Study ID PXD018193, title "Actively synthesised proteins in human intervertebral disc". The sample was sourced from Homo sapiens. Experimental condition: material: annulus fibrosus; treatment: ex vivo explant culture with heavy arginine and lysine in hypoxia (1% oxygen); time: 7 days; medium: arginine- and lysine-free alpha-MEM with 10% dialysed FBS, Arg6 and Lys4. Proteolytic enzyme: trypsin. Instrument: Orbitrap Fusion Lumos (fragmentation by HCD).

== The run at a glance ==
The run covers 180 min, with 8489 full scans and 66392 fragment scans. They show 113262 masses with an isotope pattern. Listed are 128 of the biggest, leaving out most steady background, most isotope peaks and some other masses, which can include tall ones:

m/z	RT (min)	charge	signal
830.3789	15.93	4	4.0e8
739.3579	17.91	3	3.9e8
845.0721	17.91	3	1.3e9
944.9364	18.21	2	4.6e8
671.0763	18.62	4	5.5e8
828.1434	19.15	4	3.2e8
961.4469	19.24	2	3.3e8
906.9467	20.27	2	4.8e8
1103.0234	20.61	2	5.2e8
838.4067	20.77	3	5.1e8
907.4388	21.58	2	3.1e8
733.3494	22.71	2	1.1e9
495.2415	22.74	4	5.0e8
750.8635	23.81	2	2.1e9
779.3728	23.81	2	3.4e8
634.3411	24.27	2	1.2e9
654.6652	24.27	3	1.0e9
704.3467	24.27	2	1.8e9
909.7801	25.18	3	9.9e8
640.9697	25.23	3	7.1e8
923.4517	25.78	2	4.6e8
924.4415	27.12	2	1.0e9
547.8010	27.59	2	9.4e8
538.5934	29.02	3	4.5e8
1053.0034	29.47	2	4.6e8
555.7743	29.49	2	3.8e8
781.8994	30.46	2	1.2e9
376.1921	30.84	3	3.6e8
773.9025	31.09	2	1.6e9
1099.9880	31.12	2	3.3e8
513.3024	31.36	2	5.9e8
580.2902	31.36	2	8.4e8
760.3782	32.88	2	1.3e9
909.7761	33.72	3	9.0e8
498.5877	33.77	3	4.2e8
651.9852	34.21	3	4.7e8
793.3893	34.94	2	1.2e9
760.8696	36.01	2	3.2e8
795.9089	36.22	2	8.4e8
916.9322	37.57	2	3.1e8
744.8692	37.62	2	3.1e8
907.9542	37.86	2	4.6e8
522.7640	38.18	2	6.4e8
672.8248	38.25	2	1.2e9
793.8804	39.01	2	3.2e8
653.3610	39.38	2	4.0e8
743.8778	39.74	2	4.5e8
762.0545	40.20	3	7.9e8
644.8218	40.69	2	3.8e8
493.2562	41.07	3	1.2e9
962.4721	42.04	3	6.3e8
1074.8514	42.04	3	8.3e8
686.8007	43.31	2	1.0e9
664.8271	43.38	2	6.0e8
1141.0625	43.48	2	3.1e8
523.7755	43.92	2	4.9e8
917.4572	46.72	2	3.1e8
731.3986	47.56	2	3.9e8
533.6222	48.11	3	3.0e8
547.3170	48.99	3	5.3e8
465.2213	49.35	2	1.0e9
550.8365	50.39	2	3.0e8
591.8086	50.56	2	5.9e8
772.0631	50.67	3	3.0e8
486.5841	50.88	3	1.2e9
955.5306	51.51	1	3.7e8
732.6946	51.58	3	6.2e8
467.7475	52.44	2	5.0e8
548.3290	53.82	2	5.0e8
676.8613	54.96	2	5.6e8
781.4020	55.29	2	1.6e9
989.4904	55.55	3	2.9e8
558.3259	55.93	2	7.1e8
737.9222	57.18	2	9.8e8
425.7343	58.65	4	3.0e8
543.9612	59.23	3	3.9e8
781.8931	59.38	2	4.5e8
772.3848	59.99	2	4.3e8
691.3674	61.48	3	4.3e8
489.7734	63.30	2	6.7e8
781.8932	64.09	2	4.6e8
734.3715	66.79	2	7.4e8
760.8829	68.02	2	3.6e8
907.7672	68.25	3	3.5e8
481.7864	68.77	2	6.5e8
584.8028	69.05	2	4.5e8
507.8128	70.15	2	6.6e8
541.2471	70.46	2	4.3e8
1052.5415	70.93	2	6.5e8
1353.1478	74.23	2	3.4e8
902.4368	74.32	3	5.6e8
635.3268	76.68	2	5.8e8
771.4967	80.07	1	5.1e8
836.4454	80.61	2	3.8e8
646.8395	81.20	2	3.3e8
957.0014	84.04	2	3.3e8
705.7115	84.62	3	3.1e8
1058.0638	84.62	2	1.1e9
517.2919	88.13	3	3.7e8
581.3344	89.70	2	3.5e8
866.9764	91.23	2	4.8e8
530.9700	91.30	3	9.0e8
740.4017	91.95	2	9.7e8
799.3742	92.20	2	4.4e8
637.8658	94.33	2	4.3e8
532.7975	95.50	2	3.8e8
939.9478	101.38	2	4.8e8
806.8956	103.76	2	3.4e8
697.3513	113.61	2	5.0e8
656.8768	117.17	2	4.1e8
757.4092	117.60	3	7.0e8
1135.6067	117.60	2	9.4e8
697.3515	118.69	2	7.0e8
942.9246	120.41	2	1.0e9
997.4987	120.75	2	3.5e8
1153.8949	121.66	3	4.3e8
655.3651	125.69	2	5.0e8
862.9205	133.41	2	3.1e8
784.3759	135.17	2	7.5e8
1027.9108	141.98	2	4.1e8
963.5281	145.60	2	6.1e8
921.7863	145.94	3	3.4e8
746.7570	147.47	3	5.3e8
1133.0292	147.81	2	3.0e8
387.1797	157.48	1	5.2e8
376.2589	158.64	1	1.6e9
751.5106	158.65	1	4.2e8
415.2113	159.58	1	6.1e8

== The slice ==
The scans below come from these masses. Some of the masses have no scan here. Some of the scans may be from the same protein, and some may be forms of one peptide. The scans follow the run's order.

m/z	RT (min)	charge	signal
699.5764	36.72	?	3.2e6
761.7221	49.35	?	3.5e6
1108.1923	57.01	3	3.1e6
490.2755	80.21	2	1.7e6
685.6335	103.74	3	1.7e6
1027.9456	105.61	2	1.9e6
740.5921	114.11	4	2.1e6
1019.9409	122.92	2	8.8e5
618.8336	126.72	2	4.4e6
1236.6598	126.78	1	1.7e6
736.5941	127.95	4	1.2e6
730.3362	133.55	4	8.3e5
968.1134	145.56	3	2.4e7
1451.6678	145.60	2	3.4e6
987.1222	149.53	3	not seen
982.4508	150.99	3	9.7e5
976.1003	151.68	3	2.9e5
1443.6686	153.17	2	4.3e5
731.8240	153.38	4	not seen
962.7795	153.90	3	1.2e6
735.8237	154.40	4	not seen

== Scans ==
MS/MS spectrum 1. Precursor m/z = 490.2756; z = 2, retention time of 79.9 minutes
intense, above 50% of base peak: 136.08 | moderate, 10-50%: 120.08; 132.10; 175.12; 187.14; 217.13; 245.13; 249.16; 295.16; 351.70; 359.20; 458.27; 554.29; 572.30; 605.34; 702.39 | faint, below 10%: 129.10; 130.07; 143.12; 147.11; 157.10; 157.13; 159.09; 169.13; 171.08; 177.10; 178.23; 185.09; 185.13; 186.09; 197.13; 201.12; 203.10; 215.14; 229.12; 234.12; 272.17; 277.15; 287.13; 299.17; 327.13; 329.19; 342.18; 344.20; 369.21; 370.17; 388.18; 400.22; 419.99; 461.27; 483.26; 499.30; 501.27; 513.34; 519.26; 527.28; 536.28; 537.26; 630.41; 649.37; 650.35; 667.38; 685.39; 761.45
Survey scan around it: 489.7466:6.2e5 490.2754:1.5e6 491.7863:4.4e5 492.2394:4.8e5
What each peak is: 132.10 y1 +L | 295.16 y2 +Y | 185.13 b2 +LA | 572.30 b6 | 685.39 b7 +L | 277.15 y2-H2O | 369.21 b4-H2O | 554.29 b6-H2O | 667.38 b7-H2O | 157.13 a2 | 287.13 internal TGQ | 299.17 internal GQL | 388.18 internal TTGQ | 400.22 internal TGQL | 136.08 immonium Y
Peptide call: LATTGQLYL
Chance of being right: 0.80
Could also be: YLPFVPSR isolated at M+1 - 0.05
Another sequence also explains some of the peaks.
Protein: Aggrecan core protein (ACAN, P16112), if the peptide is right

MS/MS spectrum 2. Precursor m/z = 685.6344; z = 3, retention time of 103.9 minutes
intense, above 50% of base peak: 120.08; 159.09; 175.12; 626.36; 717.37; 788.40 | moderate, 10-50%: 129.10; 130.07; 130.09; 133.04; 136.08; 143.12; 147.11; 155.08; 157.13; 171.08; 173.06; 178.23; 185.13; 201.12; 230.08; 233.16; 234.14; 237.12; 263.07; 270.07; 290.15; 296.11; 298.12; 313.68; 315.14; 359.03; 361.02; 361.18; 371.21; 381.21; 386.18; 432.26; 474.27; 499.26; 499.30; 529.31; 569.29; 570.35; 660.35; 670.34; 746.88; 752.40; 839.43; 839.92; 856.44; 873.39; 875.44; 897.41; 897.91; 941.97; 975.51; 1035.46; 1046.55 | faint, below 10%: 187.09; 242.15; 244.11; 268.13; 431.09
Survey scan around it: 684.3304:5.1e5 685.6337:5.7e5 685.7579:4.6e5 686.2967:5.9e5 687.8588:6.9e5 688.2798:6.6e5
What each peak is: 175.12 y1 +R | 290.15 y2 +D | 361.18 y3 +A | 474.27 y4 +L | 660.35 y5 +W | 717.37 y6 +G | 788.40 y7 +A | 875.44 y8 +S | 1035.46 y9 +C[Carbamidomethyl] | 185.13 b2 +LA | 371.21 b3 +W | 499.26 b4 +Q | 873.39 b8 | 157.13 a2 | 315.14 internal AGW | 386.18 internal AWQ | 133.04 immonium C(cam) | 159.09 immonium W
Peptide call: LAWQAGMDM[Oxidation]C[Carbamidomethyl]SAGWLADR
Chance of being right: 0.90
Could also be: LAWQAGM[Oxidation]DMC[Carbamidomethyl]SAGWLADR - 0.10
Same sequence; the site is what is uncertain.
Protein: Aggrecan core protein (ACAN, P16112)

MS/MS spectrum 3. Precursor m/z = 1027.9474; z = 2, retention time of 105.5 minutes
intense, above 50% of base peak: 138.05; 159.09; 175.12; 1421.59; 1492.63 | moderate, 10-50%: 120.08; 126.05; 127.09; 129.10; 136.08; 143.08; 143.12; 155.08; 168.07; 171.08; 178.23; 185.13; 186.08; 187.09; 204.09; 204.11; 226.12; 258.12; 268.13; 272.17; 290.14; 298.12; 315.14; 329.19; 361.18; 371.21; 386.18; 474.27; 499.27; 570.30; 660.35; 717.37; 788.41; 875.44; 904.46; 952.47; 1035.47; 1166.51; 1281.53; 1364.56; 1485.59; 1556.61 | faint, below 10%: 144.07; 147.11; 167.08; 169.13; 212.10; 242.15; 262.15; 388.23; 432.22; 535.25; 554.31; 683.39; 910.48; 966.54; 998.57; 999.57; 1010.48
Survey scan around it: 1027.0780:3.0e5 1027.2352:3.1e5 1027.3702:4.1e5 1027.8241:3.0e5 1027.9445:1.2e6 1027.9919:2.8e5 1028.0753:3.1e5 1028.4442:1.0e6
The same neutral mass as scan 2, at another charge, but 2 min later. A modification may sit on another residue here, which would move the fragments between the two sites. Recurring here: that scan's y2, y3, y4, y5, y6, y7, y8 and y9.
What each peak is: 175.12 y1 +R | 290.14 y2 +D | 361.18 y3 +A | 474.27 y4 +L | 660.35 y5 +W | 717.37 y6 +G | 788.41 y7 +A | 875.44 y8 +S | 1035.47 y9 +C[Carbamidomethyl] | 1166.51 y10 +M | 1281.53 y11 +D | 1485.59 y13 +GM[Oxidation] | 1556.61 y14 +A | 185.13 b2 +LA | 371.21 b3 +W | 499.27 b4 +Q | 570.30 b5 +A | 1364.56 y12-CH4SO | 1421.59 y13-CH4SO | 1492.63 y14-CH4SO | 315.14 internal AGW | 386.18 internal AWQ | 159.09 immonium W
Peptide call: LAWQAGM[Oxidation]DMC[Carbamidomethyl]SAGWLADR
Chance of being right: 0.99
Could also be: none in contention
Protein: Aggrecan core protein (ACAN, P16112)

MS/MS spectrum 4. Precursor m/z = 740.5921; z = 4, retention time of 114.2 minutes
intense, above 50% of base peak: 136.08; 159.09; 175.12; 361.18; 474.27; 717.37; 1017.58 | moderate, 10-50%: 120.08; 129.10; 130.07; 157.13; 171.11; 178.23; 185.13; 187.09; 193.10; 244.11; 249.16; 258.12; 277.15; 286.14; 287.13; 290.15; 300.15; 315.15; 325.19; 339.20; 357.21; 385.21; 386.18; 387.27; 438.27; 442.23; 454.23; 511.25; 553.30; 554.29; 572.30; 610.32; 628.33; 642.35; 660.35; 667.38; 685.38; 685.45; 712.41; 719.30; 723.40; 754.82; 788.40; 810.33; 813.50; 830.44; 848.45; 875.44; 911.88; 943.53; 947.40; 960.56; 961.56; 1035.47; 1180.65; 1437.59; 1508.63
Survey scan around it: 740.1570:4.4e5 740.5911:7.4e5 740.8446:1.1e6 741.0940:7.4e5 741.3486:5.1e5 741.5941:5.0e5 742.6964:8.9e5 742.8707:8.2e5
What each peak is: no assignments
Peptide call: none found

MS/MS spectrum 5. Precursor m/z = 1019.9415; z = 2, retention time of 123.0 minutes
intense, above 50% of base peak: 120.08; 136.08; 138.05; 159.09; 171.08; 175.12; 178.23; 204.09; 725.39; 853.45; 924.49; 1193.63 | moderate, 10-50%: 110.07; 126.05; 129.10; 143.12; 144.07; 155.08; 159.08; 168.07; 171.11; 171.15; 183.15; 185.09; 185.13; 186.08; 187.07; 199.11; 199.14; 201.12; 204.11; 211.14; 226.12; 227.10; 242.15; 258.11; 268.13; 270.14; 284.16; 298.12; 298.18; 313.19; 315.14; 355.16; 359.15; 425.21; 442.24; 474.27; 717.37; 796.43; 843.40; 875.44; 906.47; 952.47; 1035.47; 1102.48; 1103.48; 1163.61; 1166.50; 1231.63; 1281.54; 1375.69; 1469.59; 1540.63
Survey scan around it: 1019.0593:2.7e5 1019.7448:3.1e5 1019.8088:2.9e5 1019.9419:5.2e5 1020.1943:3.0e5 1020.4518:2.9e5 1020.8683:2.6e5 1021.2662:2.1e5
Against scan 3, this peptide measures about 16.01 Da lighter. The peaks in common include that scan's b2, y1, y4, y6, y8, y9, y10 and y11. Moved by the same mass: that scan's y13 to 1469.59, y14 to 1540.63.
What each peak is: 175.12 y1 +R | 474.27 y4 +LAD | 717.37 y6 +GW | 875.44 y8 +SA | 1035.47 y9 +C[Carbamidomethyl] | 1166.50 y10 +M | 1281.54 y11 +D | 1469.59 y13 +GM | 1540.63 y14 +A | 185.13 b2 +LA | 159.09 immonium W
Peptide call: LAWQAGMDMC[Carbamidomethyl]SAGWLADR
Chance of being right: 0.90
Could also be: none in contention
Protein: Aggrecan core protein (ACAN, P16112)

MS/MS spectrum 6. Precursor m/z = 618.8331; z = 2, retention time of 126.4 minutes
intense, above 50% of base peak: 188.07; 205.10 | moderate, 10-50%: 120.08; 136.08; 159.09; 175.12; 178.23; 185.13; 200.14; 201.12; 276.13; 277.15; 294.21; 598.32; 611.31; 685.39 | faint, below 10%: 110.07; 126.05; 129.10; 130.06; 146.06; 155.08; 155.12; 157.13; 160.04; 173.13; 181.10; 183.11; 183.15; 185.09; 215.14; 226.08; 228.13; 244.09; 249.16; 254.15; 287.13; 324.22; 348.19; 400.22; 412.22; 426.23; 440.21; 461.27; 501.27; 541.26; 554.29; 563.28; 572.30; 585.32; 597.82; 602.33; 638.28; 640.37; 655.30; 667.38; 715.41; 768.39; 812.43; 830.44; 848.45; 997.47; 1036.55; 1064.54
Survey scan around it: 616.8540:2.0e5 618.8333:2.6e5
What each peak is: 205.10 y1 +W | 276.13 y2 +A | 185.13 b2 +LA | 572.30 b6 | 685.39 b7 +L | 848.45 b8 +Y | 426.23 b5-H2O | 554.29 b6-H2O | 667.38 b7-H2O | 830.44 b8-H2O | 157.13 a2 | 287.13 internal TGQ | 348.19 internal YLA | 400.22 internal TGQL | 461.27 internal LYLA | 136.08 immonium Y | 159.09 immonium W
Peptide call: LATTGQLYLAW
Chance of being right: 0.99
Could also be: none in contention
Protein: Aggrecan core protein (ACAN, P16112)

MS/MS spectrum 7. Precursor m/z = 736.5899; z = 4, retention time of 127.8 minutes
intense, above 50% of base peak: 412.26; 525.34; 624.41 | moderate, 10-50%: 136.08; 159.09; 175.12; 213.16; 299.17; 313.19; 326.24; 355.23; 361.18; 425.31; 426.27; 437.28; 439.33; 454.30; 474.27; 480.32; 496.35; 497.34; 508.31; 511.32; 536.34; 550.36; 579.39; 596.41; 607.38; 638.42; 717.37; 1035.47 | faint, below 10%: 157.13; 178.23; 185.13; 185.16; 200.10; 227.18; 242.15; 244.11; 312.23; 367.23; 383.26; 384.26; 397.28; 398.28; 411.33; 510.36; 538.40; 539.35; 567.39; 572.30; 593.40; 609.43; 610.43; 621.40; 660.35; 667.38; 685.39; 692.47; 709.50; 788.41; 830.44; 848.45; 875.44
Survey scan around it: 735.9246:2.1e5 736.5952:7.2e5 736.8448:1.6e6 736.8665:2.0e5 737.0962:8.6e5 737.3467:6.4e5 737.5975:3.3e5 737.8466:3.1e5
What each peak is: no assignments
Peptide call: not identified

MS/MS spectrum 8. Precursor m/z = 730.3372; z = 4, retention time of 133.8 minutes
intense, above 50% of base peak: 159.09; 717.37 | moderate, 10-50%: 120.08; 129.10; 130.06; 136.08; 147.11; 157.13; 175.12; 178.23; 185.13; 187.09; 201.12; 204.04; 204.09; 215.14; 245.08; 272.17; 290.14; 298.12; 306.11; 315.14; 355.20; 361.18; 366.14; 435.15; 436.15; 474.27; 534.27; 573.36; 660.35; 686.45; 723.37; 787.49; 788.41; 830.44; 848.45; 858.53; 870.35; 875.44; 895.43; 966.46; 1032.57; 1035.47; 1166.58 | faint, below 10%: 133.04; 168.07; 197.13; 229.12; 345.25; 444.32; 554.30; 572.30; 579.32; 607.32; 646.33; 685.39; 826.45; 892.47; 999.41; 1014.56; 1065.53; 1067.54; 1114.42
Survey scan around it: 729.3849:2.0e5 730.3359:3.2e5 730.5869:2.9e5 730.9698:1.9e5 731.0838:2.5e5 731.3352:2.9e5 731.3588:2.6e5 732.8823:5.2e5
Compared with scan 2, this peptide measures about 863.44 Da heavier. The peaks in common include scan 2's y2, y3, y4, y5, y6, y7, y8 and y9.
What each peak is: 175.12 y1 +R | 290.14 y2 +D | 361.18 y3 +A | 474.27 y4 +L | 660.35 y5 +W | 717.37 y6 +G | 788.41 y7 +A | 875.44 y8 +S | 1035.47 y9 +C[Carbamidomethyl] | 185.13 b2 +LA | 572.30 b6 | 685.39 b7 +L | 848.45 b8 +Y | 1032.57 b10 +LA | 554.30 b6-H2O | 830.44 b8-H2O | 1014.56 b10-H2O | 157.13 a2 | 315.14 internal WQ | 534.27 internal YLAW | 133.04 immonium C(cam) | 136.08 immonium Y | 159.09 immonium W
Peptide call: LATTGQLYLAWQAGM[Oxidation]DM[Oxidation]C[Carbamidomethyl]SAGWLADR
Chance of being right: 0.98
Could also be: none in contention
Protein: Aggrecan core protein (ACAN, P16112)

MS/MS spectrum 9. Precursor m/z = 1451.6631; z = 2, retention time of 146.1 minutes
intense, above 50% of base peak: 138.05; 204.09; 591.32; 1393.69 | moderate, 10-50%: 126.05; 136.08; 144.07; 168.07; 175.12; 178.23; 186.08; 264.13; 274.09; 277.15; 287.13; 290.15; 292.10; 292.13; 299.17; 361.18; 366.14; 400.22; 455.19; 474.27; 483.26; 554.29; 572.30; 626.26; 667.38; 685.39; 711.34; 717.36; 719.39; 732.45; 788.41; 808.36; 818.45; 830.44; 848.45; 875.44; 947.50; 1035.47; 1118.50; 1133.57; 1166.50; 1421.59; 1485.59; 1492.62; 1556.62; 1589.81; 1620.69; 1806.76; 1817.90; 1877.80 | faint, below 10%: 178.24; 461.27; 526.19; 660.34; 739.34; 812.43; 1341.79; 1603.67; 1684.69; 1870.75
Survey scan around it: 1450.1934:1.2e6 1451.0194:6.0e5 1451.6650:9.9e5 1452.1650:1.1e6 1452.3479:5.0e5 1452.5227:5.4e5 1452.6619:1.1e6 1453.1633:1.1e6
Compared with scan 8, this peptide measures about 16.01 Da lighter. The peaks in common include that scan's y2, y3, y4, y5, y6, y7, y8 and y9.
What each peak is: 175.12 y1 +R | 290.15 y2 +D | 361.18 y3 +A | 474.27 y4 +L | 660.34 y5 +W | 717.36 y6 +G | 788.41 y7 +A | 875.44 y8 +S | 1035.47 y9 +C[Carbamidomethyl] | 1166.50 y10 +M | 1485.59 y13 +GM[Oxidation]D | 1556.62 y14 +A | 1684.69 y15 +Q | 1870.75 y16 +W | 572.30 b6 | 685.39 b7 +L | 848.45 b8 +Y | 1421.59 y13-CH4SO | 1620.69 y15-CH4SO | 1806.76 y16-CH4SO | 1877.80 y17-CH4SO | 554.29 b6-H2O | 667.38 b7-H2O | 830.44 b8-H2O | 287.13 internal TGQ | 299.17 internal GQL | 400.22 internal TGQL | 461.27 internal LYLA | 136.08 immonium Y
Peptide call: LATTGQLYLAWQAGM[Oxidation]DMC[Carbamidomethyl]SAGWLADR
Chance of being right: 0.98
Could also be: none in contention
Protein: Aggrecan core protein (ACAN, P16112)

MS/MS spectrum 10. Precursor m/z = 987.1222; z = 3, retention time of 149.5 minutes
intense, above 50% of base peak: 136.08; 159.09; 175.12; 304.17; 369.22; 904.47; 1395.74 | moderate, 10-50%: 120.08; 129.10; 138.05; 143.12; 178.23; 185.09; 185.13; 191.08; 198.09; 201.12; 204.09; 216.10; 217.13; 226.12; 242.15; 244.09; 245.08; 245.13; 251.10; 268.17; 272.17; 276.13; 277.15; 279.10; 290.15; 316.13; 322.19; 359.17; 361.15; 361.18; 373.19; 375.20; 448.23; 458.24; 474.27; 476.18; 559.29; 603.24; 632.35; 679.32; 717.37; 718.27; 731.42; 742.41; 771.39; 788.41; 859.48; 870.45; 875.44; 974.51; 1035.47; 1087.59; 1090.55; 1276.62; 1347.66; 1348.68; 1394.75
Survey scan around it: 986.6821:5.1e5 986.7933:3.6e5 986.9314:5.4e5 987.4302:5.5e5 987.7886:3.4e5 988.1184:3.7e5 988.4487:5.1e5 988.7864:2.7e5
What each peak is: 175.12 y1 +R | 290.15 y2 +D | 361.18 y3 +A | 474.27 y4 +L | 717.37 y6 +GW | 788.41 y7 +A | 875.44 y8 +S | 1035.47 y9 +C[Carbamidomethyl] | 242.15 b2 +[Carbamidomethyl]-LA | 742.41 b7 | 771.39 y7-NH3 | 143.12 a1 | 198.09 internal SAG-H2O | 216.10 internal SAG | 136.08 immonium Y | 159.09 immonium W
Peptide call: [Carbamidomethyl]-LATTGQLYLAWQAGMDM[Oxidation]C[Carbamidomethyl]SAGWLADR
Chance of being right: 0.15
Could also be: [Carbamidomethyl]-LATTGQLYLAWQAGM[Oxidation]DMC[Carbamidomethyl]SAGWLADR - 0.10
Same sequence; the site is what is uncertain.
Protein: Aggrecan core protein (ACAN, P16112), if the peptide is right

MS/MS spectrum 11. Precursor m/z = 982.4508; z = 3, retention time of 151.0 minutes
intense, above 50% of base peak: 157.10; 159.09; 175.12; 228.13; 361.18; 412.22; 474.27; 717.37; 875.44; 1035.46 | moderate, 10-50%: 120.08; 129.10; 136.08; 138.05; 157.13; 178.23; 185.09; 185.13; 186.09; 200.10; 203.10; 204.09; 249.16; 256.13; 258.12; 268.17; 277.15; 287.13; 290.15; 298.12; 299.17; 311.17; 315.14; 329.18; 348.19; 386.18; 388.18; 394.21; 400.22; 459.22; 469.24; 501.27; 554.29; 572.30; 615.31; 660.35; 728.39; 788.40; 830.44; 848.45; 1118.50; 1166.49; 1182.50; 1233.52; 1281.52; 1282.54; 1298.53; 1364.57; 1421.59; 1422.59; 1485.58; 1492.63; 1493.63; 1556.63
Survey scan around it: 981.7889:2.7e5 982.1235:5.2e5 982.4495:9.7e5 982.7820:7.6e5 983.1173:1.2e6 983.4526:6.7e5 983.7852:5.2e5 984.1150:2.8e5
Compared with scan 8, this peptide measures about 27.01 Da heavier. Shared peaks include scan 8's y2, y3, y4, y5, y6, y7, y8 and y9.
What each peak is: 175.12 y1 +R | 290.15 y2 +D | 361.18 y3 +A | 474.27 y4 +L | 660.35 y5 +W | 717.37 y6 +G | 788.40 y7 +A | 875.44 y8 +S | 1035.46 y9 +C[Carbamidomethyl] | 1281.52 y11 +DM | 1485.58 y13 +GM[Oxidation] | 1556.63 y14 +A | 157.10 b1 +[Carbamyl]-L | 228.13 b2 +A | 329.18 b3 +T | 615.31 b6 +TGQ | 728.39 b7 +L | 1364.57 y12-CH4SO | 1421.59 y13-CH4SO | 1492.63 y14-CH4SO | 311.17 b3-H2O | 412.22 b4-H2O | 469.24 b5-H2O | 129.10 a1 | 157.13 internal LA-CO | 185.09 internal TT-H2O | 185.13 internal LA | 186.09 internal GQ | 200.10 internal QA | 203.10 internal TT | 249.16 internal LY-CO | 258.12 internal AW | 277.15 internal LY | 287.13 internal TGQ | 299.17 internal GQL | 315.14 internal WQ | 348.19 internal YLA | 386.18 internal AWQ | 388.18 internal TTGQ | 400.22 internal TGQL | 136.08 immonium Y | 159.09 immonium W | 1282.54 y11 isotope | 1422.59 y13-CH4SO isotope | 1493.63 y14-CH4SO isotope
Peptide call: [Carbamyl]-LATTGQLYLAWQAGM[Oxidation]DMC[Carbamidomethyl]SAGWLADR
Chance of being right: 0.60
Could also be: [Carbamyl]-LATTGQLYLAWQAGMDM[Oxidation]C[Carbamidomethyl]SAGWLADR - 0.25
Same sequence; the site is what is uncertain.
Protein: Aggrecan core protein (ACAN, P16112)

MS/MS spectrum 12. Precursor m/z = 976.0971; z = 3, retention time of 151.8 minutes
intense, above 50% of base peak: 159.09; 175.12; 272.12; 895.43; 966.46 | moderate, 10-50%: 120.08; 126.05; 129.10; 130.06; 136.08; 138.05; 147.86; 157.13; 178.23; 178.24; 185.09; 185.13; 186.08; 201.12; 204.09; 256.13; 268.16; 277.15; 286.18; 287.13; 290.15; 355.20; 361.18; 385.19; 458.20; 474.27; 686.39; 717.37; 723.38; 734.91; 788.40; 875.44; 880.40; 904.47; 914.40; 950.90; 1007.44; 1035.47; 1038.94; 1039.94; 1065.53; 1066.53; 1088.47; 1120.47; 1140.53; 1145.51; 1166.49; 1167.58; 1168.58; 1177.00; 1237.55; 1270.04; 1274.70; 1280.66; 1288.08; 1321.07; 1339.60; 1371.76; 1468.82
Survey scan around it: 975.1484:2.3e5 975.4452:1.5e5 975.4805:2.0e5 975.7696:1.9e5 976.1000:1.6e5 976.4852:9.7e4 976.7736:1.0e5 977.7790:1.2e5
What each peak is: 175.12 y1 +R | 290.15 y2 +D | 361.18 y3 +A | 474.27 y4 +L | 717.37 y6 +GW | 788.40 y7 +A | 875.44 y8 +S | 1035.47 y9 +C[Carbamidomethyl] | 1321.07 y23++ | 185.13 b2 +LA | 286.18 b3 +T | 268.16 b3-H2O | 157.13 a2 | 287.13 internal TGQ | 136.08 immonium Y | 159.09 immonium W
Peptide call: LATTGQLYLAWQAGMDM[Oxidation]C[Carbamidomethyl]SAGWLADR + an aluminium ion in place of three protons (+23.958 Da) (site open)
Chance of being right: 0.25
Could also be: LATTGQLYLAWQAGM[Oxidation]DMC[Carbamidomethyl]SAGWLADR with an aluminium ion in place of three protons (+23.958 Da); the site is not settled - 0.15
Same sequence; the site is what is uncertain.
Protein: Aggrecan core protein (ACAN, P16112), if the peptide is right

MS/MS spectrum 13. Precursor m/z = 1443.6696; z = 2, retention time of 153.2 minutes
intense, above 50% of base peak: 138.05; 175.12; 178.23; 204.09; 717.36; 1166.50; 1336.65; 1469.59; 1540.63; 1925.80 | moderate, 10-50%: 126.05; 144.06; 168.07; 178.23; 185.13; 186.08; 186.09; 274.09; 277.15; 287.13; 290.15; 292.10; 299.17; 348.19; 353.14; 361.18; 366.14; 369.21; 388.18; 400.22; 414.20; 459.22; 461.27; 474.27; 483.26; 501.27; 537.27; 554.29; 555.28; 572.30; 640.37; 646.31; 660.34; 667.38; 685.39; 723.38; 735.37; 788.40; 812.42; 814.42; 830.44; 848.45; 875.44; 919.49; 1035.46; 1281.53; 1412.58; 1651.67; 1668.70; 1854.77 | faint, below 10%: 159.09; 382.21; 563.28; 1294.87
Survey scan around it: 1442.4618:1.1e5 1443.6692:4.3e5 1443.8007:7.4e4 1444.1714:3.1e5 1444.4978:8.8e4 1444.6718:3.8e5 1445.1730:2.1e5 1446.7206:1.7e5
Relative to scan 9, the neutral mass is about 15.99 Da lighter. The peaks in common include that scan's y3, y4, y5, y6, y7, y8, y9 and y10. Moved by the same mass: that scan's y13 to 1469.59, y14 to 1540.63, y15 to 1668.70, y16 to 1854.77.
What each peak is: 175.12 y1 +R | 290.15 y2 +D | 361.18 y3 +A | 474.27 y4 +L | 660.34 y5 +W | 717.36 y6 +G | 788.40 y7 +A | 875.44 y8 +S | 1035.46 y9 +C[Carbamidomethyl] | 1166.50 y10 +M | 1281.53 y11 +D | 1412.58 y12 +M | 1469.59 y13 +G | 1540.63 y14 +A | 1668.70 y15 +Q | 1854.77 y16 +W | 1925.80 y17 +A | 185.13 b2 +LA | 572.30 b6 | 685.39 b7 +L | 848.45 b8 +Y | 1651.67 y15-NH3 | 369.21 b4-H2O | 554.29 b6-H2O | 555.28 b6-NH3 | 667.38 b7-H2O | 830.44 b8-H2O | 186.09 internal GQ | 277.15 internal LY | 287.13 internal TGQ | 299.17 internal GQL | 348.19 internal YLA | 388.18 internal TTGQ | 400.22 internal TGQL | 461.27 internal LYLA | 159.09 immonium W
Peptide call: LATTGQLYLAWQAGMDMC[Carbamidomethyl]SAGWLADR
Chance of being right: 0.99
Could also be: none in contention
Protein: Aggrecan core protein (ACAN, P16112)

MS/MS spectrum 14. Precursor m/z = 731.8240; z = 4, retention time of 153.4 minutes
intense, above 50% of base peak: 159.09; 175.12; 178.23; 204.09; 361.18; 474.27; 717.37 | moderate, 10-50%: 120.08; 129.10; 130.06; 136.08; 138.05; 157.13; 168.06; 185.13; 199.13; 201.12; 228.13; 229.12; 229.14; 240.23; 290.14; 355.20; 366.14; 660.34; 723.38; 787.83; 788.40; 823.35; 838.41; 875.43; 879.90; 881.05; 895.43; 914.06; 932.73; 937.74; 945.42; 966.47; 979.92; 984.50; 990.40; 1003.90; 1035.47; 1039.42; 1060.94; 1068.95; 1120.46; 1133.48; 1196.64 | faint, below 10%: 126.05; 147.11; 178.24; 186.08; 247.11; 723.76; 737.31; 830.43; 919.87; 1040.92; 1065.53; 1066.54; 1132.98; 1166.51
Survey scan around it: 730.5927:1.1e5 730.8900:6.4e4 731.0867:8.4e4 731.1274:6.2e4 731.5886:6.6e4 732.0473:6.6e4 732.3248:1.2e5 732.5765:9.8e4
What each peak is: 175.12 y1 +R | 290.14 y2 +D | 361.18 y3 +A | 474.27 y4 +L | 660.34 y5 +W | 717.37 y6 +G | 788.40 y7 +A | 875.43 y8 +S | 1035.47 y9 +C[Carbamidomethyl] | 1166.51 y10 +M | 1120.46 y19++ | 185.13 b2 +LA | 157.13 a2 | 136.08 immonium Y | 159.09 immonium W
Peptide call: LATTGQLYLAWQAGMDMC[Carbamidomethyl]SAGWLADR, carrying a calcium ion in place of two protons (+37.947 Da) at an undetermined site
Chance of being right: 0.40
Could also be: none in contention
Protein: Aggrecan core protein (ACAN, P16112), if the peptide is right

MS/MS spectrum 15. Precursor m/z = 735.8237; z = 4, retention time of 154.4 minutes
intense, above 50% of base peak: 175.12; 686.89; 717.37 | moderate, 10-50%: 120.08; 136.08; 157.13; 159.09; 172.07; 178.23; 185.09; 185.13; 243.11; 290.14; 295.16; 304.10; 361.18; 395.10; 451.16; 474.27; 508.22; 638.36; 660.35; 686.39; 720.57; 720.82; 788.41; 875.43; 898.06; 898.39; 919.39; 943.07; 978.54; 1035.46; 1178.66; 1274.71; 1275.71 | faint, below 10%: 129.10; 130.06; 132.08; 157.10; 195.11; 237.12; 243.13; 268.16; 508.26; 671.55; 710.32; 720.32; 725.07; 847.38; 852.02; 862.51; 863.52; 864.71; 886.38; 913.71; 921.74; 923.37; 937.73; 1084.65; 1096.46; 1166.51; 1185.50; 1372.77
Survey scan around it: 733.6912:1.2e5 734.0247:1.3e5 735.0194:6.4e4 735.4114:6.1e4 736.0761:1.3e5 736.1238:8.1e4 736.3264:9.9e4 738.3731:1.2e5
What each peak is: 175.12 y1 +R | 290.14 y2 +D | 361.18 y3 +A | 474.27 y4 +L | 660.35 y5 +W | 717.37 y6 +G | 788.41 y7 +A | 875.43 y8 +S | 1035.46 y9 +C[Carbamidomethyl] | 1166.51 y10 +M | 185.13 b2 +LA | 268.16 b3-H2O | 157.13 a2 | 136.08 immonium Y | 159.09 immonium W
Peptide call: LATTGQLYLAWQAGM[Oxidation]DMC[Carbamidomethyl]SAGWLADR, carrying a calcium ion in place of two protons (+37.947 Da) at an undetermined site
Chance of being right: 0.25
Could also be: LATTGQLYLAWQAGMDM[Oxidation]C[Carbamidomethyl]SAGWLADR, carrying a calcium ion in place of two protons (+37.947 Da) at an undetermined site - 0.10; LATTGQLYLAW[Oxidation]QAGMDMC[Carbamidomethyl]SAGWLADR and a calcium ion in place of two protons (+37.947 Da), position not fixed by the fragments - 0.05
Same sequence; the site is what is uncertain.
Protein: Aggrecan core protein (ACAN, P16112), if the peptide is right

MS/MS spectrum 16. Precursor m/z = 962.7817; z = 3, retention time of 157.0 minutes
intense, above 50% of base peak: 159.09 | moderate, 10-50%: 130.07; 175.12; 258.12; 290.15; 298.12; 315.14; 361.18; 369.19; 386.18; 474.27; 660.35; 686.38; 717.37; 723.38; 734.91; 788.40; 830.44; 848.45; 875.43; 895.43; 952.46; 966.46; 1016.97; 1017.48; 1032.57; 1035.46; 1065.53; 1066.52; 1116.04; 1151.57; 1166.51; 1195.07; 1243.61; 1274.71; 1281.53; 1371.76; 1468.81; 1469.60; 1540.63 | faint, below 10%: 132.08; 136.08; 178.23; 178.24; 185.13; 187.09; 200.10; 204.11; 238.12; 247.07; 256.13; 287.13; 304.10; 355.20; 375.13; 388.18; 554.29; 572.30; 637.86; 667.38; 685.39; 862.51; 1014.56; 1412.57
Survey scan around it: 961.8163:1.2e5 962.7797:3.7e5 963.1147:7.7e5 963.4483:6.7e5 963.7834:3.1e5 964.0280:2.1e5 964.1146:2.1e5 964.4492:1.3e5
The same neutral mass as scan 13, at another charge, but 4 min later. The peaks in common include scan 13's y7, y8, y9, y10, y11, y12, y13 and y14.
What each peak is: 175.12 y1 +R | 290.15 y2 +D | 361.18 y3 +A | 474.27 y4 +L | 660.35 y5 +W | 717.37 y6 +G | 788.40 y7 +A | 875.43 y8 +S | 1035.46 y9 +C[Carbamidomethyl] | 1166.51 y10 +M | 1281.53 y11 +D | 1412.57 y12 +M | 1469.60 y13 +G | 1540.63 y14 +A | 185.13 b2 +LA | 572.30 b6 | 685.39 b7 +L | 848.45 b8 +Y | 1032.57 b10 +LA | 554.29 b6-H2O | 667.38 b7-H2O | 830.44 b8-H2O | 1014.56 b10-H2O | 200.10 internal QA | 247.07 internal MD | 258.12 internal AW | 287.13 internal TGQ | 304.10 internal GMD | 315.14 internal WQ | 375.13 internal AGMD | 386.18 internal AWQ | 388.18 internal TTGQ | 136.08 immonium Y | 159.09 immonium W
Peptide call: LATTGQLYLAWQAGMDMC[Carbamidomethyl]SAGWLADR
Chance of being right: 0.99
Could also be: none in contention
Protein: Aggrecan core protein (ACAN, P16112)

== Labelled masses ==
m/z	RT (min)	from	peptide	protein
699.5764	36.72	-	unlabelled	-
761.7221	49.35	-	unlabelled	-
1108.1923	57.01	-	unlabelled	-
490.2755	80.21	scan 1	LATTGQLYL (uncertain)	ACAN, if the peptide is right
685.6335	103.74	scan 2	LAWQAGMDM[Oxidation]C[Carbamidomethyl]SAGWLADR (site uncertain)	ACAN
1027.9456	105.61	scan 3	LAWQAGM[Oxidation]DMC[Carbamidomethyl]SAGWLADR	ACAN
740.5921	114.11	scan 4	unlabelled	-
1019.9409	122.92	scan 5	LAWQAGMDMC[Carbamidomethyl]SAGWLADR	ACAN
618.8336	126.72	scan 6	LATTGQLYLAW	ACAN
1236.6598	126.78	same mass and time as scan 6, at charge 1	LATTGQLYLAW	ACAN
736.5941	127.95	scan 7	unlabelled	-
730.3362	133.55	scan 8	LATTGQLYLAWQAGM[Oxidation]DM[Oxidation]C[Carbamidomethyl]SAGWLADR	ACAN
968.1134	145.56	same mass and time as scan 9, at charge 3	LATTGQLYLAWQAGM[Oxidation]DMC[Carbamidomethyl]SAGWLADR	ACAN
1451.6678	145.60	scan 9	LATTGQLYLAWQAGM[Oxidation]DMC[Carbamidomethyl]SAGWLADR	ACAN
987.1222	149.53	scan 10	[Carbamidomethyl]-LATTGQLYLAWQAGMDM[Oxidation]C[Carbamidomethyl]SAGWLADR (only a guess)	ACAN, if the peptide is right
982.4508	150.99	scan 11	[Carbamyl]-LATTGQLYLAWQAGM[Oxidation]DMC[Carbamidomethyl]SAGWLADR (site uncertain)	ACAN
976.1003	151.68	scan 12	LATTGQLYLAWQAGMDM[Oxidation]C[Carbamidomethyl]SAGWLADR + an aluminium ion in place of three protons (+23.958 Da) (site open) (only a guess)	ACAN, if the peptide is right
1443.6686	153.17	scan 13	LATTGQLYLAWQAGMDMC[Carbamidomethyl]SAGWLADR	ACAN
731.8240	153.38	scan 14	LATTGQLYLAWQAGMDMC[Carbamidomethyl]SAGWLADR, carrying a calcium ion in place of two protons (+37.947 Da) at an undetermined site (only a guess)	ACAN, if the peptide is right
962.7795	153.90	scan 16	LATTGQLYLAWQAGMDMC[Carbamidomethyl]SAGWLADR	ACAN
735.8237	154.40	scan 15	LATTGQLYLAWQAGM[Oxidation]DMC[Carbamidomethyl]SAGWLADR, carrying a calcium ion in place of two protons (+37.947 Da) at an undetermined site (only a guess)	ACAN, if the peptide is right

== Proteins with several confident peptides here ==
- Scans 2, 3, 5, 6, 8, 9, 11, 13 and 16: 3 peptides of Aggrecan core protein (ACAN, P16112). These scans cover residues 280-305 of its 2530 residues. Scans 1, 10, 12, 14 and 15 may belong here too.